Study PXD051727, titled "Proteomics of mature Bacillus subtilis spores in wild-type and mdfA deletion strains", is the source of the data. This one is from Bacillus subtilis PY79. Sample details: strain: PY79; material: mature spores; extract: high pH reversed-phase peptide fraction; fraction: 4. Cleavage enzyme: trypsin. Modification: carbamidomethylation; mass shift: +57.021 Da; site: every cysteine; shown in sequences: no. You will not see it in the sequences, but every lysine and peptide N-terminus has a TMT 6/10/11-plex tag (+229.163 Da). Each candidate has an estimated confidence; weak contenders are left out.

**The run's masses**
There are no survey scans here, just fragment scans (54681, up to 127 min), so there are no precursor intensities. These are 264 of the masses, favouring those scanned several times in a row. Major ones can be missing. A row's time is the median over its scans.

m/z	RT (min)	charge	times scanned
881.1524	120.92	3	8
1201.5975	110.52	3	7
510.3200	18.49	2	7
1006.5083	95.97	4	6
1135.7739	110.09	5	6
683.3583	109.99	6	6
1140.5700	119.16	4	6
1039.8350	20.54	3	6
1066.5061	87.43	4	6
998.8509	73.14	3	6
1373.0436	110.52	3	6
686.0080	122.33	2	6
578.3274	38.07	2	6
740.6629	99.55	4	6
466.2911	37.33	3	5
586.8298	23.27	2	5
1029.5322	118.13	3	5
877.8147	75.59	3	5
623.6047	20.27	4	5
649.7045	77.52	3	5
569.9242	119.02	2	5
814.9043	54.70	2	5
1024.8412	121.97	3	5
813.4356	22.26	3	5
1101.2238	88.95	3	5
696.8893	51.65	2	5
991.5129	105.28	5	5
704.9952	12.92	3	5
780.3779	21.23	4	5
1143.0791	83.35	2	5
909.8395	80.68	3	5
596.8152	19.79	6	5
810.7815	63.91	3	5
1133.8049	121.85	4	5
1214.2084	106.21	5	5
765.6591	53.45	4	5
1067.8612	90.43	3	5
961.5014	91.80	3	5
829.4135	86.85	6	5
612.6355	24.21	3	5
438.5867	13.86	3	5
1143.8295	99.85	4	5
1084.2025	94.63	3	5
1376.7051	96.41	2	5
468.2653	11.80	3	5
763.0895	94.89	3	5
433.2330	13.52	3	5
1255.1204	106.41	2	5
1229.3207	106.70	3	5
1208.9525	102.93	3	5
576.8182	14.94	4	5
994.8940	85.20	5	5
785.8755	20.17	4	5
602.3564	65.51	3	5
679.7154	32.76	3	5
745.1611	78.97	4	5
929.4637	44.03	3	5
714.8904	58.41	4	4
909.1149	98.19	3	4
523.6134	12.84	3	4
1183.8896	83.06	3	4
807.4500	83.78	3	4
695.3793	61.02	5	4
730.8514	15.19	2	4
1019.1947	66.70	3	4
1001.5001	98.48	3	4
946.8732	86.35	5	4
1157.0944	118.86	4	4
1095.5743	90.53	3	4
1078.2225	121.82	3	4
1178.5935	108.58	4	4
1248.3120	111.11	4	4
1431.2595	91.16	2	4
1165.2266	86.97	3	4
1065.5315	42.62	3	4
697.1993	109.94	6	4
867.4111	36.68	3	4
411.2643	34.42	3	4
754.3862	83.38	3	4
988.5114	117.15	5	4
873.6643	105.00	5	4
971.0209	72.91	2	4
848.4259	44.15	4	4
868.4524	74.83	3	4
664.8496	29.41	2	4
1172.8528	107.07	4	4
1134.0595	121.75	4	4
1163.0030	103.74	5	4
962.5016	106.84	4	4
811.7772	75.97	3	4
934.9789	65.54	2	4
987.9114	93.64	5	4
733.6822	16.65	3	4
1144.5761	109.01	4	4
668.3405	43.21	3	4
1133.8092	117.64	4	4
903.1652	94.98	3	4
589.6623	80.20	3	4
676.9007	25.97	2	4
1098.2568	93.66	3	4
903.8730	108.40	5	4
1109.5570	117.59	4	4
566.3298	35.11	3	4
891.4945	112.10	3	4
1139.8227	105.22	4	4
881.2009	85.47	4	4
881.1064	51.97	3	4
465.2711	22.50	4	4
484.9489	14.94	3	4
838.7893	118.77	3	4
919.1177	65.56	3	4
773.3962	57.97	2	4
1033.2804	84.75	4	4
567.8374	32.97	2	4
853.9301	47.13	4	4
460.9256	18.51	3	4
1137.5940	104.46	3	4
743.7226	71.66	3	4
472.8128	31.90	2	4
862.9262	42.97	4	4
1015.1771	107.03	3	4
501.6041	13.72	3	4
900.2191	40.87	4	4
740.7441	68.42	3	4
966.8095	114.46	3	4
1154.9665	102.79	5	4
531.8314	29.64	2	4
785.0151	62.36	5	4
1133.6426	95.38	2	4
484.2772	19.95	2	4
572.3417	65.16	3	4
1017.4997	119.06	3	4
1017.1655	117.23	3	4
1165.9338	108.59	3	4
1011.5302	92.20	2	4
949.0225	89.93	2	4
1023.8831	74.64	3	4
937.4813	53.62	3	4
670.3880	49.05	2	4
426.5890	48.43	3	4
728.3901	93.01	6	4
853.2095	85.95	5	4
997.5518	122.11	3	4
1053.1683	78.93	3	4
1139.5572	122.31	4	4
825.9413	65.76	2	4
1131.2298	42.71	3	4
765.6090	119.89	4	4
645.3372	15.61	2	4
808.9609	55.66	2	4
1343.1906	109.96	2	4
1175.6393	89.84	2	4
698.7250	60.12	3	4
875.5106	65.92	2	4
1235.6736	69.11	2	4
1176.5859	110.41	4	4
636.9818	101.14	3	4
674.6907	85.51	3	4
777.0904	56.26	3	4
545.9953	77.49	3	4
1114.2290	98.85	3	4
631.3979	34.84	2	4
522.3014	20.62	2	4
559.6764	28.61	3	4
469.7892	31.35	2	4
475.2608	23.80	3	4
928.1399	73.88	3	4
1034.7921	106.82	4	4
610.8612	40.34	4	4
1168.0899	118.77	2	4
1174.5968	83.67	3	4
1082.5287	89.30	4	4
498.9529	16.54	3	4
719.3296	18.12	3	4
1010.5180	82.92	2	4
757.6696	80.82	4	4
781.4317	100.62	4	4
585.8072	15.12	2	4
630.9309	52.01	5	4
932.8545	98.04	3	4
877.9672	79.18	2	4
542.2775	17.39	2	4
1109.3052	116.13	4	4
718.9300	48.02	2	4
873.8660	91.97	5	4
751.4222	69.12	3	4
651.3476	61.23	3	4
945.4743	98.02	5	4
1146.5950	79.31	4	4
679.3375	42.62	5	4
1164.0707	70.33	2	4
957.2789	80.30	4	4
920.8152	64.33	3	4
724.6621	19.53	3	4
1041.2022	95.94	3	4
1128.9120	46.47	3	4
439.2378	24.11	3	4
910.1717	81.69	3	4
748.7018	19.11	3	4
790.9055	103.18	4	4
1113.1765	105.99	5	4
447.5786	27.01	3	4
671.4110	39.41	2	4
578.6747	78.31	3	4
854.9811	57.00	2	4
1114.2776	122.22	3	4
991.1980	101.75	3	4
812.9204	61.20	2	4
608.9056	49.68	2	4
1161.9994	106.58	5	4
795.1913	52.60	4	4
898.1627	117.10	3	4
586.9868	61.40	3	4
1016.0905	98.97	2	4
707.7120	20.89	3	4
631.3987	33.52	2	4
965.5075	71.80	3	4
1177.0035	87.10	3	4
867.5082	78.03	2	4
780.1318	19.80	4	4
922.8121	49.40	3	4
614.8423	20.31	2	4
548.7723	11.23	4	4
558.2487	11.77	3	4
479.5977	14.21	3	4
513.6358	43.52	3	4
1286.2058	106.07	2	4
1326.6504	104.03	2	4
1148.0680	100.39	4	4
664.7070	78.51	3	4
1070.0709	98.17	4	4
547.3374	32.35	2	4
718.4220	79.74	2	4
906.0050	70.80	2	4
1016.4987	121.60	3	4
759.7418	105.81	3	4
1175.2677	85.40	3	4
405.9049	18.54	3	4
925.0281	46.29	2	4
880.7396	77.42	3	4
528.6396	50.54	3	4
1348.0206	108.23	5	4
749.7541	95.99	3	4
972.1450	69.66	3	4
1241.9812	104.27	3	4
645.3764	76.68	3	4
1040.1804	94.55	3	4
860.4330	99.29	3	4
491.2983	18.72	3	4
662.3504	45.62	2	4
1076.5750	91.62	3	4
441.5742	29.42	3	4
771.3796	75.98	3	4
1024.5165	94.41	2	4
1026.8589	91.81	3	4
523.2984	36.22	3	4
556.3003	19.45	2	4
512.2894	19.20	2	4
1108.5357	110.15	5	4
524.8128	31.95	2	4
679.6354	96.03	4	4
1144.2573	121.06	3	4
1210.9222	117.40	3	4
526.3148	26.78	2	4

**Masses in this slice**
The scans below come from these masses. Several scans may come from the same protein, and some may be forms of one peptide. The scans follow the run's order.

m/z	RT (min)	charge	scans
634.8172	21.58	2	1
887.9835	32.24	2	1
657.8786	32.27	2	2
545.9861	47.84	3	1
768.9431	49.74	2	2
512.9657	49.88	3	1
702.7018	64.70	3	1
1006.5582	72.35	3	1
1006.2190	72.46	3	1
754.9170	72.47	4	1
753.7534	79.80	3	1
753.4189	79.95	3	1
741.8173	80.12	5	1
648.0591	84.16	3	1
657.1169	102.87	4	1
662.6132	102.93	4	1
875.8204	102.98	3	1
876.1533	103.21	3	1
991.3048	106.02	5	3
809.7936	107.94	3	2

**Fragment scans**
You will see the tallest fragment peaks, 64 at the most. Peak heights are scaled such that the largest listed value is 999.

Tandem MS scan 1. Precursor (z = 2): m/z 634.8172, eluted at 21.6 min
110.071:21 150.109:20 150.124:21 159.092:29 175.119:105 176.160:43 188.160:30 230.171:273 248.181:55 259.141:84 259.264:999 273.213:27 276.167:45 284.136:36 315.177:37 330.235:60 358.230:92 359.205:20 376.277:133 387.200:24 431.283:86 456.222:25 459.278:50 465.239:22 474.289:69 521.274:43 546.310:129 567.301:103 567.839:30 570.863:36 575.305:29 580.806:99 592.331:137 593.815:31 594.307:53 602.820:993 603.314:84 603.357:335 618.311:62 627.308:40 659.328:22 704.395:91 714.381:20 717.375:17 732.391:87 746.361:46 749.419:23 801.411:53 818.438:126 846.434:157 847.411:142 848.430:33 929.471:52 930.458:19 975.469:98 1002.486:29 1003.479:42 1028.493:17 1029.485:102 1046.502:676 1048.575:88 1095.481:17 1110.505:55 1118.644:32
Fragment assignments:
159.09 immonium W
175.12 y1+
230.17 cleaved tag
259.14 y2-NH3+
276.17 y2+
330.24 a1+
358.23 b1+
359.21 y3-CH4SO+
431.28 a2+
459.28 b2+
546.31 b3+
602.82 p-CH4SO++
659.33 y5-CH4SO+
704.40 a4+
714.38 b4-H2O+
732.39 b4+
746.36 y6-CH4SO+
818.44 a5+
846.43 b5+
847.41 y7-CH4SO+
929.47 b6-CH4SO+
Assignment: QTSWNM(ox)TR
How sure: confident, 99%

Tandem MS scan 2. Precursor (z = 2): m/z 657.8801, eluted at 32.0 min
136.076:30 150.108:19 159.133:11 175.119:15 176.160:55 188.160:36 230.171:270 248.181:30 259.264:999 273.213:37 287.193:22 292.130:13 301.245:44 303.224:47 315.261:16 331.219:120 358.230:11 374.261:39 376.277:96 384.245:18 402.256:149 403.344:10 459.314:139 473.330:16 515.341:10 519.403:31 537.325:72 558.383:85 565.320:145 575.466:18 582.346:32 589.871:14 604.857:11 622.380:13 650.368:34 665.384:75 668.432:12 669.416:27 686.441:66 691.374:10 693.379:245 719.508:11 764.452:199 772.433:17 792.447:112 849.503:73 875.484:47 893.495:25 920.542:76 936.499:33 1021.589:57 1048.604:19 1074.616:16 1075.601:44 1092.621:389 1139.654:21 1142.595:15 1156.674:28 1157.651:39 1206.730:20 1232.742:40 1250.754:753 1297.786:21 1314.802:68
Fragment assignments:
136.08 immonium Y
230.17 cleaved tag
303.22 a1+
331.22 b1+
374.26 a2+
376.28 y1+
384.25 b2-H2O+
402.26 b2+
459.31 y2-CH4SO+
537.33 a3+
558.38 y3-CH4SO+
565.32 b3+
622.38 y3+
665.38 a4+
686.44 y4-CH4SO+
693.38 b4+
764.45 a5+
792.45 b5+
849.50 y5-CH4SO+
875.48 b6-CH4SO+
920.54 y6-CH4SO+
Assignment: TAYQVM(ox)K
How sure: confident, 99%

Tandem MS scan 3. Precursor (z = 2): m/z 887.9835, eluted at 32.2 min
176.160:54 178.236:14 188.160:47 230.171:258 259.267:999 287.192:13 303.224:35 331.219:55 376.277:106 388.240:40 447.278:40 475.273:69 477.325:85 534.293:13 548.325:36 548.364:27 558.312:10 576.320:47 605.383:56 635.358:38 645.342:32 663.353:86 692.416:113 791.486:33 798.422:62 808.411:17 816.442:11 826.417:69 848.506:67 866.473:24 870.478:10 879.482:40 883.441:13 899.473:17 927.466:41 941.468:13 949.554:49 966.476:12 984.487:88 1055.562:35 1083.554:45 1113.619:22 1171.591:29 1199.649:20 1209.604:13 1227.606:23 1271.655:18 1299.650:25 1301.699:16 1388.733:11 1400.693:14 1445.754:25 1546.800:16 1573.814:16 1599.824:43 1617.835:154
Fragment assignments:
230.17 cleaved tag
303.22 a1+
331.22 b1+
376.28 y1+
388.24 b2+
447.28 a3+
475.27 b3+
477.33 y2+
548.33 a4+
548.36 y3+
558.31 b4-H2O+
576.32 b4+
605.38 y4+
635.36 a5+
645.34 b5-H2O+
663.35 b5+
692.42 y5+
791.49 y6+
798.42 a6+
808.41 b6-H2O+
826.42 b6+
848.51 y7+
899.47 a7+
927.47 b7+
949.55 y8+
966.48 b8-H2O+
984.49 b8+
1055.56 a9+
1083.55 b9+
1199.65 y10+
1209.60 b11-H2O+
1227.61 b11+
Assignment: TGSTSYTGVSGATK
How sure: confident, 99%

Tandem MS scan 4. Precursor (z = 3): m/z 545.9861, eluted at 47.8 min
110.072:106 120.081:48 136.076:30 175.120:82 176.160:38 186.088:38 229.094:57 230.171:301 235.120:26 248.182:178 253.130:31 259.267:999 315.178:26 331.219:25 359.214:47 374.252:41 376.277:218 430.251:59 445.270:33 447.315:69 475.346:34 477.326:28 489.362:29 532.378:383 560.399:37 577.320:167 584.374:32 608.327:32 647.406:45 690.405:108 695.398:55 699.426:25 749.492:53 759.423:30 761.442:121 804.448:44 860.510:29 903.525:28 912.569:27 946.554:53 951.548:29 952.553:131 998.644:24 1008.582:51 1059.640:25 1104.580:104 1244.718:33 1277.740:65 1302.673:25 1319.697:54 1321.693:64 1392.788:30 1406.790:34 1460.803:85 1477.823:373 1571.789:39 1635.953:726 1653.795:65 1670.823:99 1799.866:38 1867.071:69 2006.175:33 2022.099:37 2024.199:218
Fragment assignments:
120.08 immonium F
175.12 y1+
230.17 cleaved tag
331.22 a1+
359.21 b1+
430.25 b2+
532.38 y2+
577.32 b3+
647.41 y3+
690.41 b4+
759.42 y4-NH3+
761.44 b5+
860.51 b6+
946.55 y6+
1059.64 y7+
1104.58 b8+
1277.74 y9+
1635.95 p+
Assignment: EAFIAVEDKR
How sure: confident, 99%

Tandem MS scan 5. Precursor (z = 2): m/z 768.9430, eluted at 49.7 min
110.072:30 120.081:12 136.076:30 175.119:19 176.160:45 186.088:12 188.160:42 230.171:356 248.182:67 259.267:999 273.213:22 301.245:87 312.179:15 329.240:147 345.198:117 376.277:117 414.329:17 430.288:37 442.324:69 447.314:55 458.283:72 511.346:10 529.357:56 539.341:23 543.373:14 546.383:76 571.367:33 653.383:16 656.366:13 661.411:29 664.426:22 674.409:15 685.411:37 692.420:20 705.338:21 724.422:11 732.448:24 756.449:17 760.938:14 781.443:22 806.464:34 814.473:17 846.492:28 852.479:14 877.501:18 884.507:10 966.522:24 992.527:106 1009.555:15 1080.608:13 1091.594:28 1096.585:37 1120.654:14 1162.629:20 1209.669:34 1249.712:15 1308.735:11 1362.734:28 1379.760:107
Fragment assignments:
136.08 immonium Y
230.17 cleaved tag
345.20 b1+
376.28 y1+
430.29 a2+
458.28 b2+
539.34 y2+
543.37 a3+
571.37 b3+
653.38 y3+
685.41 b4+
724.42 y4+
756.45 b5+
781.44 y5+
852.48 y6+
884.51 b7+
966.52 y7+
Assignment: DLINAGANYK
How sure: confident, 99%

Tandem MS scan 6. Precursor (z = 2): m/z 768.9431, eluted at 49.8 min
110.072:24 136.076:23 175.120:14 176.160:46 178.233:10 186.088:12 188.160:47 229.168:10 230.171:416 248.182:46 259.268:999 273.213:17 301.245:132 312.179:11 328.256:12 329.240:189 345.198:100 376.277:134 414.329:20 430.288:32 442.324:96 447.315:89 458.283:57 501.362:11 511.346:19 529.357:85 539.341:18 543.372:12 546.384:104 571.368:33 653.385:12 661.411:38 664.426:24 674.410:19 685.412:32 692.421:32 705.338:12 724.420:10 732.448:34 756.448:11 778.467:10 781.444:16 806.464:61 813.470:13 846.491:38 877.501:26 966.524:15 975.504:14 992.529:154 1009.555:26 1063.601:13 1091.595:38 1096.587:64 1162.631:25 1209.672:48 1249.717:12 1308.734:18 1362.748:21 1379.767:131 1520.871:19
Same precursor as scan 5 and at about the same time. Shared peaks include that scan's b4+, b5+, y1+, y2+, y3+, y4+, y5+ and y7+.
Fragment assignments:
136.08 immonium Y
230.17 cleaved tag
345.20 b1+
376.28 y1+
430.29 a2+
458.28 b2+
539.34 y2+
543.37 a3+
571.37 b3+
653.39 y3+
685.41 b4+
724.42 y4+
756.45 b5+
781.44 y5+
813.47 b6+
966.52 y7+
Assignment: DLINAGANYK
How sure: fairly confident, 90%

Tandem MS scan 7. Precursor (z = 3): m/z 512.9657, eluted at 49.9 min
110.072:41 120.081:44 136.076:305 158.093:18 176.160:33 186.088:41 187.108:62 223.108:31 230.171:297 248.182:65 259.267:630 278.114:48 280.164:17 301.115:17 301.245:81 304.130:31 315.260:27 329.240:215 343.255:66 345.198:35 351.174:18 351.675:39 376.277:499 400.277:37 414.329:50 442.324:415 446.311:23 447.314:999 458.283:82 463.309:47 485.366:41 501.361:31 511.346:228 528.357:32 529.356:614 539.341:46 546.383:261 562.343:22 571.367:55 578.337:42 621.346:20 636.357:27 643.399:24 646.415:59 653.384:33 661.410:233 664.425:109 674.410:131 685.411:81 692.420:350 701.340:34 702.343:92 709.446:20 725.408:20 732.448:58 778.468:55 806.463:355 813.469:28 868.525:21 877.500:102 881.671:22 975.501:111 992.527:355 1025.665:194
The same neutral mass as scan 6, at another charge and at about the same time. Recurring here: that scan's b1+, b2+, b3+, b4+, b6+, y1+, y2+ and y3+.
Fragment assignments:
136.08 immonium Y
230.17 cleaved tag
345.20 b1+
376.28 y1+
458.28 b2+
539.34 y2+
571.37 b3+
636.36 y3-NH3+
653.38 y3+
685.41 b4+
813.47 b6+
Assignment: DLINAGANYK
How sure: fairly confident, 90%

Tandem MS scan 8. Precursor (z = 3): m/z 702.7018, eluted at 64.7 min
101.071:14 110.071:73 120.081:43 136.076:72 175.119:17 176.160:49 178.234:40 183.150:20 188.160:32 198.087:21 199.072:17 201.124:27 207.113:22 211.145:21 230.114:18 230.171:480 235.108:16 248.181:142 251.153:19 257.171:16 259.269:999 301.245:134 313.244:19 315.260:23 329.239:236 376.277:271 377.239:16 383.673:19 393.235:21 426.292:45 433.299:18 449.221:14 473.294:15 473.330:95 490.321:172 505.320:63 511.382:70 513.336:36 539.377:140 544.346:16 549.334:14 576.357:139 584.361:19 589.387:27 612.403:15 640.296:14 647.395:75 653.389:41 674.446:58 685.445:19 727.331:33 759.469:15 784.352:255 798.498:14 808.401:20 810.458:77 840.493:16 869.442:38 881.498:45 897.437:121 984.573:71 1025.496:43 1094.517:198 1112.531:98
Fragment assignments:
101.07 immonium Q
136.08 immonium Y
230.17 cleaved tag
376.28 y1+
393.24 b1+
505.32 y2+
576.36 y3+
640.30 b3+
647.40 y4+
727.33 b4+
784.35 b5+
810.46 y5+
869.44 a6+
881.50 y6+
897.44 b6+
1025.50 b7+
1094.52 b8-H2O+
1112.53 b8+
Assignment: YCSSGLQSIAYAAEK
How sure: confident, 99%

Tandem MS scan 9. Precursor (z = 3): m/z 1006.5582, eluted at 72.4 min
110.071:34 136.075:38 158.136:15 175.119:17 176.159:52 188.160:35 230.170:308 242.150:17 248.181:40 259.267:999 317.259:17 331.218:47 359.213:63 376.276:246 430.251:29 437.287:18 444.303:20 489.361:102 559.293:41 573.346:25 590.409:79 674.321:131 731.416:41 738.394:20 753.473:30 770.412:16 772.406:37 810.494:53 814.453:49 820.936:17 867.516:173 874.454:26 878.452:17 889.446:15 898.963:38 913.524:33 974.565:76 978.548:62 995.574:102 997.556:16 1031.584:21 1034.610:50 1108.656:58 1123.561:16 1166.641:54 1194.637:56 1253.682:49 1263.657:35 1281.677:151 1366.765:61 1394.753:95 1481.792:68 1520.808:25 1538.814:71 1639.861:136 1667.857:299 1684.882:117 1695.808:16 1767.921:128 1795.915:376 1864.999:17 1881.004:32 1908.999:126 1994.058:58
Fragment assignments:
136.08 immonium Y
230.17 cleaved tag
242.15 int QL
331.22 a1+
359.21 b1+
376.28 y1+
430.25 b2+
489.36 y2+
559.29 b3+
590.41 y3+
674.32 b4+
731.42 y11-NH3++
753.47 y4+
810.49 y5+
867.52 y6+
978.55 y7-NH3+
995.57 y7+
1031.58 b5+
1108.66 y8+
1166.64 a6+
1194.64 b6+
1253.68 a7+
1263.66 b7-H2O+
1281.68 b7+
1366.77 a8+
1394.75 b8+
1481.79 b9+
1520.81 b10-H2O+
1538.81 b10+
1639.86 a11+
1667.86 b11+
1767.92 a12+
1795.92 b12+
1881.00 a13+
1909.00 b13+
Assignment: EAEDKYSISGEQLLQGGYTIK at M+1
How sure: confident, 99%

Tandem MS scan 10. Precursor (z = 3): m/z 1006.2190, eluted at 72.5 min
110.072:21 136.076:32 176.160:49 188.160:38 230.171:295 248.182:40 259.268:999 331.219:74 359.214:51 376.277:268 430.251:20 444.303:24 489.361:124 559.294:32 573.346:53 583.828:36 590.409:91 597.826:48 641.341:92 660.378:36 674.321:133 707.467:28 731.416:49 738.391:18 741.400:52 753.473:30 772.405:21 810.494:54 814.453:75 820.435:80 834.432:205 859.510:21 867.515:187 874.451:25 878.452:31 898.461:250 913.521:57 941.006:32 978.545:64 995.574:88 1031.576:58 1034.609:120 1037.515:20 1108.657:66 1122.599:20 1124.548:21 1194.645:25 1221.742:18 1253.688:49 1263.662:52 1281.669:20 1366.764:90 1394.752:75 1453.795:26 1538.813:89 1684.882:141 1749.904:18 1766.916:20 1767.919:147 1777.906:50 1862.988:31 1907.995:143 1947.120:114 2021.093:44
Fragment assignments:
136.08 immonium Y
230.17 cleaved tag
331.22 a1+
359.21 b1+
376.28 y1+
430.25 b2+
489.36 y2+
559.29 b3+
590.41 y3+
597.83 b6++
641.34 b7++
674.32 b4+
731.42 y11-NH3++
741.40 b9++
753.47 y4+
810.49 y5+
834.43 b11++
867.52 y6+
898.46 b12++
978.55 y7-NH3+
995.57 y7+
1031.58 b5+
1108.66 y8+
1194.65 b6+
1221.74 y9+
1253.69 a7+
1263.66 b7-H2O+
1281.67 b7+
1366.76 a8+
1394.75 b8+
1538.81 b10+
1777.91 b12-H2O+
Assignment: EAEDKYSISGEQLLQGGYTIK
How sure: confident, 99%

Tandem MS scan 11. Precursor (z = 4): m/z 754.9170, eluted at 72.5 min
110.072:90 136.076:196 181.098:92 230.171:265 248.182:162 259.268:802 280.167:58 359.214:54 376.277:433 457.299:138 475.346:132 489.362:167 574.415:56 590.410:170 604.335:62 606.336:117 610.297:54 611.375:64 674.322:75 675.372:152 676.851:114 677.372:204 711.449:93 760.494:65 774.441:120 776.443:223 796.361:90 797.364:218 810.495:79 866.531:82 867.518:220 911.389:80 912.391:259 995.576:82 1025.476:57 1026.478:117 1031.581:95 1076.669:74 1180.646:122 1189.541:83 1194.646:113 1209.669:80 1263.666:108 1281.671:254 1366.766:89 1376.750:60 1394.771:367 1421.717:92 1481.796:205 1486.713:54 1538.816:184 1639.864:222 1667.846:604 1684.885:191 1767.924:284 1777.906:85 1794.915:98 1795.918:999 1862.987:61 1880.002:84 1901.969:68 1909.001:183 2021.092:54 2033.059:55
The same neutral mass as scan 10, at another charge and at about the same time. Recurring here: that scan's b8+, b10+, y1+, y2+, y3+, y5+, y6+ and y7+.
Fragment assignments:
136.08 immonium Y
230.17 cleaved tag
359.21 b1+
376.28 y1+
489.36 y2+
590.41 y3+
611.38 y9++
674.32 b4+
810.50 y5+
867.52 y6+
995.58 y7+
1031.58 b5+
1194.65 b6+
1263.67 b7-H2O+
1281.67 b7+
1366.77 a8+
1376.75 b8-H2O+
1394.77 b8+
1481.80 b9+
1538.82 b10+
1639.86 a11+
1667.85 b11+
1767.92 a12+
1777.91 b12-H2O+
1795.92 b12+
1909.00 b13+
Assignment: EAEDKYSISGEQLLQGGYTIK
How sure: confident, 99%

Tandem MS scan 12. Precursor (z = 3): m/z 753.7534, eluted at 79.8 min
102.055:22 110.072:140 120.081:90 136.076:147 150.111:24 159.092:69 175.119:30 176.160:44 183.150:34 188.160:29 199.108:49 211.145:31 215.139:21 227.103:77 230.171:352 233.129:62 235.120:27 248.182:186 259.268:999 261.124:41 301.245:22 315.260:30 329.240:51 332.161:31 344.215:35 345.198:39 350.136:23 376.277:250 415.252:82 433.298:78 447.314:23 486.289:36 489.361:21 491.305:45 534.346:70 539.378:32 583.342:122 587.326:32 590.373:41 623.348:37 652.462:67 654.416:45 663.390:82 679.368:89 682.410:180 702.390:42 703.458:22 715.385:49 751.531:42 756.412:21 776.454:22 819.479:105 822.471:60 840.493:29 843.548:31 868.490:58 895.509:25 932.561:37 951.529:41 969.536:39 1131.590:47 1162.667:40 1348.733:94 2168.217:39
Fragment assignments:
102.06 immonium E
159.09 immonium W
230.17 cleaved tag
344.22 b1+
376.28 y1+
415.25 b2+
433.30 y2+
534.35 y3+
583.34 b4+
654.42 a5+
663.39 y4+
682.41 b5+
819.48 y6+
840.49 a6+
868.49 b6+
932.56 y7+
951.53 b7-H2O+
969.54 b7+
Assignment: NAPAVWTLN(deam)EIGVETGK at M+1
How sure: leaning, 80%
Alternative assignments: NAPAVWTLNEIGVETGK at M+2 (doubtful, 5%)
Deamidation and a 13C precursor both add about 1 Da.

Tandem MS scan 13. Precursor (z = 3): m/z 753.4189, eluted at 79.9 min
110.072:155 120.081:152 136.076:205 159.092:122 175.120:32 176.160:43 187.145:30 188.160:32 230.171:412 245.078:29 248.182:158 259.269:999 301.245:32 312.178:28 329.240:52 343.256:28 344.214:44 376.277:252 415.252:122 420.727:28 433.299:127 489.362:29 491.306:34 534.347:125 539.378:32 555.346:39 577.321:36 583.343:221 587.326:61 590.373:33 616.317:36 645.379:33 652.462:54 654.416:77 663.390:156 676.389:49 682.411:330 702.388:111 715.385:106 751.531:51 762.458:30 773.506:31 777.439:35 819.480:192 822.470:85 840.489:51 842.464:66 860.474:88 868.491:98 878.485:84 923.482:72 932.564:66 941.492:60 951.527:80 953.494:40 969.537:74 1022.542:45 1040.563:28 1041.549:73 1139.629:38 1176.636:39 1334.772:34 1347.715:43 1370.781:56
Fragment assignments:
159.09 immonium W
230.17 cleaved tag
344.21 b1+
376.28 y1+
415.25 b2+
433.30 y2+
534.35 y3+
555.35 a4+
583.34 b4+
645.38 y4-H2O+
654.42 a5+
663.39 y4+
682.41 b5+
762.46 y5+
819.48 y6+
868.49 b6+
932.56 y7+
951.53 b7-H2O+
969.54 b7+
1176.64 y9+
Assignment: NAPAVWTLN(deam)EIGVETGK
How sure: fairly confident, 90%

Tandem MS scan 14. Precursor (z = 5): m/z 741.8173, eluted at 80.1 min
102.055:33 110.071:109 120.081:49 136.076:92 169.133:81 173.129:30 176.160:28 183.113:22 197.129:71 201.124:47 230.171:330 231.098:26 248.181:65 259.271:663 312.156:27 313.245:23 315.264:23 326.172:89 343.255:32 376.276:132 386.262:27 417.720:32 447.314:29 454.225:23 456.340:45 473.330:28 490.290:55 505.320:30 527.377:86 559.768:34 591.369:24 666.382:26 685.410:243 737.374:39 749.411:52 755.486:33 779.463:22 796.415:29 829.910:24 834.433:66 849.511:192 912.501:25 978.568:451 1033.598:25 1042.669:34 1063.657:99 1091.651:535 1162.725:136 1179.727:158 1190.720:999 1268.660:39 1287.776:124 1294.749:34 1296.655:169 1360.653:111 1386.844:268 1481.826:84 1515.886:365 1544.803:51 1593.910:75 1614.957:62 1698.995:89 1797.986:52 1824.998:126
Fragment assignments:
102.06 immonium E
110.07 immonium H
120.08 immonium F
169.13 int VP-CO
173.13 int VT-CO
183.11 int VT-H2O
197.13 int VP
201.12 int VT
230.17 cleaved tag
231.10 int TE
326.17 int PVE
376.28 y1+
505.32 y2+
685.41 b8-NH3++
749.41 y4+
978.57 b4+
1042.67 y5-CH4SO+
1063.66 a5+
1091.65 b5+
1162.73 a6+
1179.73 y6-CH4SO+
1190.72 b6+
1287.78 b7+
1294.75 y7-CH4SO+
1386.84 b8+
1515.89 b9+
1593.91 y10-CH4SO+
1614.96 b10+
Assignment: FKDEIVPVEVTVTEIGEDHKPM(ox)EK at M+3
How sure: confident, 99%

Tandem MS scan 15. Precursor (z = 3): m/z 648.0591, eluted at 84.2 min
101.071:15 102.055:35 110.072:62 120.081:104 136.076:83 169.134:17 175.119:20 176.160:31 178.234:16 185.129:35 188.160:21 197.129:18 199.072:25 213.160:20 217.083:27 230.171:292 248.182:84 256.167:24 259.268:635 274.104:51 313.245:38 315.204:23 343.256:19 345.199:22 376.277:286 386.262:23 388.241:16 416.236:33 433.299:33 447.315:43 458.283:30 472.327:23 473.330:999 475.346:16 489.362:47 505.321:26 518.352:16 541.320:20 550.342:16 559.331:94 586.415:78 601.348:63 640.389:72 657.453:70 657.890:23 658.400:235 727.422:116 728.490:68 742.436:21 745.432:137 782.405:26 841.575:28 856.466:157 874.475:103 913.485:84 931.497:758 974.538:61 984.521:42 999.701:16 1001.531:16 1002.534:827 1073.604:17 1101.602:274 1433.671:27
Fragment assignments:
102.06 immonium E
185.13 int LA
199.07 int SE-H2O
213.16 int VL
217.08 int SE
230.17 cleaved tag
256.17 int LAA
274.10 int SEG
345.20 b1+
376.28 y1+
458.28 b2+
473.33 y2+
541.32 b3-H2O+
559.33 b3+
586.42 y3+
640.39 b4-H2O+
657.45 y4+
658.40 b4+
727.42 b5-H2O+
728.49 y5+
745.43 b5+
841.58 y6+
856.47 b6-H2O+
874.48 b6+
913.49 b7-H2O+
931.50 b7+
974.54 a8+
984.52 b8-H2O+
1002.53 b8+
1073.60 a9+
1101.60 b9+
Assignment: DLTVSEGAVLAAIPK
How sure: confident, 99%

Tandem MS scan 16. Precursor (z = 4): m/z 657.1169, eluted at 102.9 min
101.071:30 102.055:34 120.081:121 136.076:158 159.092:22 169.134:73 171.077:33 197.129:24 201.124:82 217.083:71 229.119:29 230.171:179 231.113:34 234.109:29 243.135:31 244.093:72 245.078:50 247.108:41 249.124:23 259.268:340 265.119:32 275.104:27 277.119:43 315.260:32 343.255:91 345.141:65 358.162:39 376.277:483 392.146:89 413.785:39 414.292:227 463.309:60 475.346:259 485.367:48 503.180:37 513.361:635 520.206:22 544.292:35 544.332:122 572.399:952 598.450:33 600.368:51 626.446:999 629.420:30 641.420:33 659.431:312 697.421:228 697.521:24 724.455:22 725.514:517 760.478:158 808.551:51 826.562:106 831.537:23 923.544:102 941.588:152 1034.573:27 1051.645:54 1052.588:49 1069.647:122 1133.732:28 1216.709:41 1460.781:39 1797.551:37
Fragment assignments:
101.07 immonium Q
102.06 immonium E
120.08 immonium F
136.08 immonium Y
169.13 int PV-CO
197.13 int PV
201.12 int VT
217.08 int TD
229.12 int DI
230.17 cleaved tag
243.14 int IE
244.09 int DQ
245.08 int ED
247.11 int YT-H2O
249.12 int FE-CO
265.12 int YT
277.12 int FE
315.26 a1+
343.26 b1+
345.14 int TDQ
358.16 int EDI
376.28 y1+
392.15 int FED
414.29 b2+
475.35 y2+
485.37 a3+
513.36 b3+
520.21 int DQFE
572.40 y3+
598.45 a4+
626.45 b4+
641.42 y4-H2O+
659.43 y4+
697.52 a5+
725.51 b5+
760.48 y5+
808.55 b6-H2O+
826.56 b6+
923.54 y6+
941.59 b7+
1034.57 y7-H2O+
1051.65 b8-H2O+
1052.59 y7+
1069.65 b8+
1216.71 b9+
1460.78 b11+
Assignment: IAVLVTDQFEDIEYTSPVK
How sure: confident, 99%

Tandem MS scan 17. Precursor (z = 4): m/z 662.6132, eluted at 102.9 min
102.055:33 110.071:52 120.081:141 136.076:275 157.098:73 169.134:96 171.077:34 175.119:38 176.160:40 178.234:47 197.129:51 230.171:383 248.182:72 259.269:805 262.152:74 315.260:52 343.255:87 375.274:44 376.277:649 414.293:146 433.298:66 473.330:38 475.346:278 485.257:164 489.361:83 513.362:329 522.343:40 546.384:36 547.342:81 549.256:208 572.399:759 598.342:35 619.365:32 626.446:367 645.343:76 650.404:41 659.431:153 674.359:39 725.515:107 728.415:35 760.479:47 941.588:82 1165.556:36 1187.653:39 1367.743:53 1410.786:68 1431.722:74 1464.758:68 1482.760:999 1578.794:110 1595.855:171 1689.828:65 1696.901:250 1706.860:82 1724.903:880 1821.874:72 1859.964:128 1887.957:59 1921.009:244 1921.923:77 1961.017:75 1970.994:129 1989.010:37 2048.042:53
Compared with scan 16, this peptide measures about 21.99 Da heavier. The peaks in common include that scan's b4+, b5+, b7+, y1+, y2+, y3+, y4+ and y5+. Moved by the same mass: scan 16's b11+ to 1482.76.
Fragment assignments:
102.06 immonium E
120.08 immonium F
136.08 immonium Y
169.13 int PV-CO
197.13 int PV
230.17 cleaved tag
315.26 a1+
343.26 b1+
376.28 y1+
414.29 b2+
475.35 y2+
513.36 b3+
572.40 y3+
626.45 b4+
659.43 y4+
725.52 b5+
760.48 y5+
941.59 b7+
1367.74 b10+
1431.72 y10+
1464.76 b11-H2O+
1482.76 b11+
1578.79 y11+
1595.86 b12+
1689.83 y12-NH3+
1696.90 a13+
1706.86 y12+
1724.90 b13+
1821.87 y13+
1859.96 a14+
1887.96 b14+
1961.02 a15+
1970.99 b15-H2O+
1989.01 b15+
Assignment: IAVLVTDQFEDIEYTSPVK with a sodium ion in place of a proton (+21.982 Da) (unlocalised)
How sure: fairly confident, 90%

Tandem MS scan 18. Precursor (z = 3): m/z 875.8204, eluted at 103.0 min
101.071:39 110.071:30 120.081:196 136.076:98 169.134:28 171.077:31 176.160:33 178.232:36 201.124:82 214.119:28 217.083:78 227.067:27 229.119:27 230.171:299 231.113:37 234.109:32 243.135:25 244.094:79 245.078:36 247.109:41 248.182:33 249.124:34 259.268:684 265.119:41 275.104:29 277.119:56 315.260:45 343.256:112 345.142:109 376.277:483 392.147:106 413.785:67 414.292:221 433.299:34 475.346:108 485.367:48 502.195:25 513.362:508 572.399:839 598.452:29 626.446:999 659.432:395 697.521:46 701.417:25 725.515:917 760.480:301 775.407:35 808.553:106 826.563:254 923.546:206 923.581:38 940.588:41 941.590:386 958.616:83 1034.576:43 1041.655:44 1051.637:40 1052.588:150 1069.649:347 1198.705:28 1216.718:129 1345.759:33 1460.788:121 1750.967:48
The same neutral mass as scan 16, at another charge and at about the same time. The peaks in common include that scan's b11+, y1+, y2+, y3+, y4+, y5+, y6+ and y7+.
Fragment assignments:
101.07 immonium Q
120.08 immonium F
136.08 immonium Y
201.12 int VT
217.08 int TD
227.07 int ED-H2O
229.12 int DI
230.17 cleaved tag
243.14 int IE
244.09 int DQ
245.08 int ED
247.11 int YT-H2O
249.12 int FE-CO
265.12 int YT
277.12 int FE
315.26 a1+
343.26 b1+
345.14 int TDQ
376.28 y1+
392.15 int FED
414.29 b2+
475.35 y2+
485.37 a3+
513.36 b3+
572.40 y3+
598.45 a4+
626.45 b4+
659.43 y4+
697.52 a5+
725.52 b5+
760.48 y5+
808.55 b6-H2O+
826.56 b6+
923.55 y6+
923.58 b7-H2O+
941.59 b7+
1034.58 y7-H2O+
1041.66 a8+
1051.64 b8-H2O+
1052.59 y7+
1069.65 b8+
1198.71 b9-H2O+
1216.72 b9+
1345.76 b10+
1460.79 b11+
Assignment: IAVLVTDQFEDIEYTSPVK
How sure: confident, 99%

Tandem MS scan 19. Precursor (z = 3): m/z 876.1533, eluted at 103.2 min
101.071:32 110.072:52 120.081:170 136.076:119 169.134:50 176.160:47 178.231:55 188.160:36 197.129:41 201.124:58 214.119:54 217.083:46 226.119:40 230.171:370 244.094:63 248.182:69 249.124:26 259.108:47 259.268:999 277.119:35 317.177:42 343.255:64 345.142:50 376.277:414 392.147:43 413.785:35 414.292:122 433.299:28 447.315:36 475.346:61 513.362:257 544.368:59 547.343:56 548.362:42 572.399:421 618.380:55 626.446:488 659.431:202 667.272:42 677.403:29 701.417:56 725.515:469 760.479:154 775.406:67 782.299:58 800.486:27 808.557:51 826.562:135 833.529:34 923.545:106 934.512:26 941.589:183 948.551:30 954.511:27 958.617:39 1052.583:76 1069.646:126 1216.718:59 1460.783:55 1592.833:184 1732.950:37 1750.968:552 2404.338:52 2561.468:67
Fragment assignments:
101.07 immonium Q
120.08 immonium F
136.08 immonium Y
169.13 int PV-CO
197.13 int PV
201.12 int VT
217.08 int TD
230.17 cleaved tag
244.09 int DQ
249.12 int FE-CO
259.11 int FE-H2O
277.12 int FE
343.26 b1+
345.14 int TDQ
376.28 y1+
392.15 int FED
414.29 b2+
475.35 y2+
513.36 b3+
572.40 y3+
626.45 b4+
659.43 y4+
725.52 b5+
760.48 y5+
808.56 b6-H2O+
826.56 b6+
923.55 y6+
941.59 b7+
1052.58 y7+
1069.65 b8+
1216.72 b9+
1460.78 b11+
Assignment: IAVLVTDQFEDIEYTSPVK at M+1
How sure: confident, 99%

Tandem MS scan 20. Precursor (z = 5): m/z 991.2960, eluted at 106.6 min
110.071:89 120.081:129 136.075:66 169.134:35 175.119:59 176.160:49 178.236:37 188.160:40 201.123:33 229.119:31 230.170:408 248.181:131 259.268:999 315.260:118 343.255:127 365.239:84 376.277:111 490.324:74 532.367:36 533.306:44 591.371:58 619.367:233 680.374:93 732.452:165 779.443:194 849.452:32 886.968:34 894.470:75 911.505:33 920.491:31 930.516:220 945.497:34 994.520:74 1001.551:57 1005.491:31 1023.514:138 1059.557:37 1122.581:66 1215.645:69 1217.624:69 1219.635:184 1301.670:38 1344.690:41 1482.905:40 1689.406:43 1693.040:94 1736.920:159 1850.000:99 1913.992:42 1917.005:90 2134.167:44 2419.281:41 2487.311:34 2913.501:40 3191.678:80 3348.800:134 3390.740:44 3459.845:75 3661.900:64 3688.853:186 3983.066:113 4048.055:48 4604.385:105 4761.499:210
Fragment assignments: nothing assigned
Assignment: unassigned

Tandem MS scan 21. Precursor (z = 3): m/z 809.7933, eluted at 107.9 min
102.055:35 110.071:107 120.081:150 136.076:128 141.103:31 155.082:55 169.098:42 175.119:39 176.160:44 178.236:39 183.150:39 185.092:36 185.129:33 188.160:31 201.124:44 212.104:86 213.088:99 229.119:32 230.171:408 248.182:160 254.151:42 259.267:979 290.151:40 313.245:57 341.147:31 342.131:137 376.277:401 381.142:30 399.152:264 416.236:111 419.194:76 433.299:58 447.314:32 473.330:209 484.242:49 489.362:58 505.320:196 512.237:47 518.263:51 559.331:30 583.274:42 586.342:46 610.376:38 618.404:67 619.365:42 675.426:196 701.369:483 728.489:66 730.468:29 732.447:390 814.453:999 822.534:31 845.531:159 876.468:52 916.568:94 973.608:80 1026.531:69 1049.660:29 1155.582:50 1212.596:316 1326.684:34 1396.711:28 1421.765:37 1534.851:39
Fragment assignments:
102.06 immonium E
185.09 int PD-CO
185.13 int LA
201.12 int ID-CO
213.09 int PD
229.12 int ID
230.17 cleaved tag
342.13 int PDE
376.28 y1+
399.15 int PDEG
416.24 b2+
505.32 y2+
512.24 int PDEGL
583.27 int PDEGLA
586.34 b4+
618.40 y3+
675.43 y4+
701.37 b5+
732.45 y5+
814.45 b6+
845.53 y6+
916.57 y7+
1026.53 b8+
1155.58 b9+
1212.60 b10+
1396.71 b12+
Assignment: AN(deam)GIDIPDEGLALALGGLEK at M+2
How sure: fairly confident, 85%
Alternative assignments: another sequence or form (doubtful, 15%)

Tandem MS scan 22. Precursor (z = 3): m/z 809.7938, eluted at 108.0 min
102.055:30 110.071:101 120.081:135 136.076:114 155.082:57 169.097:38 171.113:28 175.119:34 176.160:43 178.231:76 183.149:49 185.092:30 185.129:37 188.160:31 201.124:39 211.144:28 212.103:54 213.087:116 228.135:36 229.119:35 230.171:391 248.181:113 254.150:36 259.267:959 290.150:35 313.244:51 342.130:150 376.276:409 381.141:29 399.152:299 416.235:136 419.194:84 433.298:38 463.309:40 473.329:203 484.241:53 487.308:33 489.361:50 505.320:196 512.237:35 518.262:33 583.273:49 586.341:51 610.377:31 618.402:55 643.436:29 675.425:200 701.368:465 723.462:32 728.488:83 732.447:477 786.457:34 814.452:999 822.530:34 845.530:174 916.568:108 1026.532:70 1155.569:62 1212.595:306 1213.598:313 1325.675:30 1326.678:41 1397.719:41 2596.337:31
Fragment assignments:
102.06 immonium E
171.11 int GI
183.15 int IP-CO
185.09 int PD-CO
185.13 int LA
201.12 int ID-CO
211.14 int IP
213.09 int PD
228.14 int LGG
229.12 int ID
230.17 cleaved tag
342.13 int PDE
376.28 y1+
399.15 int PDEG
416.24 b2+
487.31 y2-H2O+
505.32 y2+
512.24 int PDEGL
583.27 int PDEGLA
586.34 b4+
618.40 y3+
675.43 y4+
701.37 b5+
732.45 y5+
786.46 a6+
814.45 b6+
845.53 y6+
916.57 y7+
1026.53 b8+
1155.57 b9+
1212.60 b10+
1213.60 b10+ isotope
1325.68 b11+
1326.68 b11+ isotope
Assignment: AN(deam)GIDIPDEGLALALGGLEK at M+2
How sure: fairly confident, 90%

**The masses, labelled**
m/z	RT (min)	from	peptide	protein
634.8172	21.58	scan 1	QTSWNM(ox)TR	pbpF
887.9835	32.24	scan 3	TGSTSYTGVSGATK	pbpF
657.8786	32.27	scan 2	TAYQVM(ox)K	pbpF
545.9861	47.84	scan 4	EAFIAVEDKR	pbpF
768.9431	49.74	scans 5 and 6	DLINAGANYK	yraA
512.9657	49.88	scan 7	DLINAGANYK	yraA
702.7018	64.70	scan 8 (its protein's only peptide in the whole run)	YCSSGLQSIAYAAEK	fadA (rests on one peptide)
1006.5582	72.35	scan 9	EAEDKYSISGEQLLQGGYTIK at M+1	pbpF
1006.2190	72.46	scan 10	EAEDKYSISGEQLLQGGYTIK	pbpF
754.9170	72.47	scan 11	EAEDKYSISGEQLLQGGYTIK	pbpF
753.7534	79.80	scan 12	NAPAVWTLN(deam)EIGVETGK at M+1 (uncertain)	pbpF
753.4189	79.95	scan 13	NAPAVWTLN(deam)EIGVETGK	pbpF
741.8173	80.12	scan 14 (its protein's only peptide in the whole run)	FKDEIVPVEVTVTEIGEDHKPM(ox)EK at M+3	fadA (rests on one peptide)
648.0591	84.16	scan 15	DLTVSEGAVLAAIPK	pbpF
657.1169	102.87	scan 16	IAVLVTDQFEDIEYTSPVK	yraA
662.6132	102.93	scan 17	IAVLVTDQFEDIEYTSPVK and a sodium ion in place of a proton (+21.982 Da), position not fixed by the fragments	yraA
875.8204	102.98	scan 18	IAVLVTDQFEDIEYTSPVK	yraA
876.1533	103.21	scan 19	IAVLVTDQFEDIEYTSPVK at M+1	yraA
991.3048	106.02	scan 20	not assigned	-
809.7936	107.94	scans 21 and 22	AN(deam)GIDIPDEGLALALGGLEK at M+2	pbpF

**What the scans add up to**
- Scans 1, 2, 3, 4, 9, 10, 11, 12, 13, 15, 21 and 22: 8 peptides of Penicillin-binding protein 1F (pbpF, P38050). These scans cover residues 81-90, 191-205, 272-292, 302-308, 416-432, 437-456, 507-514 and 538-551 of its 714 residues.
- Scans 5, 6, 7, 16, 17, 18 and 19: 2 peptides of Putative cysteine protease YraA (yraA, O06006). These scans cover residues 5-23 and 129-138 of its 169 residues.
- Scans 8 and 14: 2 peptides of 3-ketoacyl-CoA thiolase (fadA, O32177). These scans cover residues 89-103 and 185-208 of its 391 residues.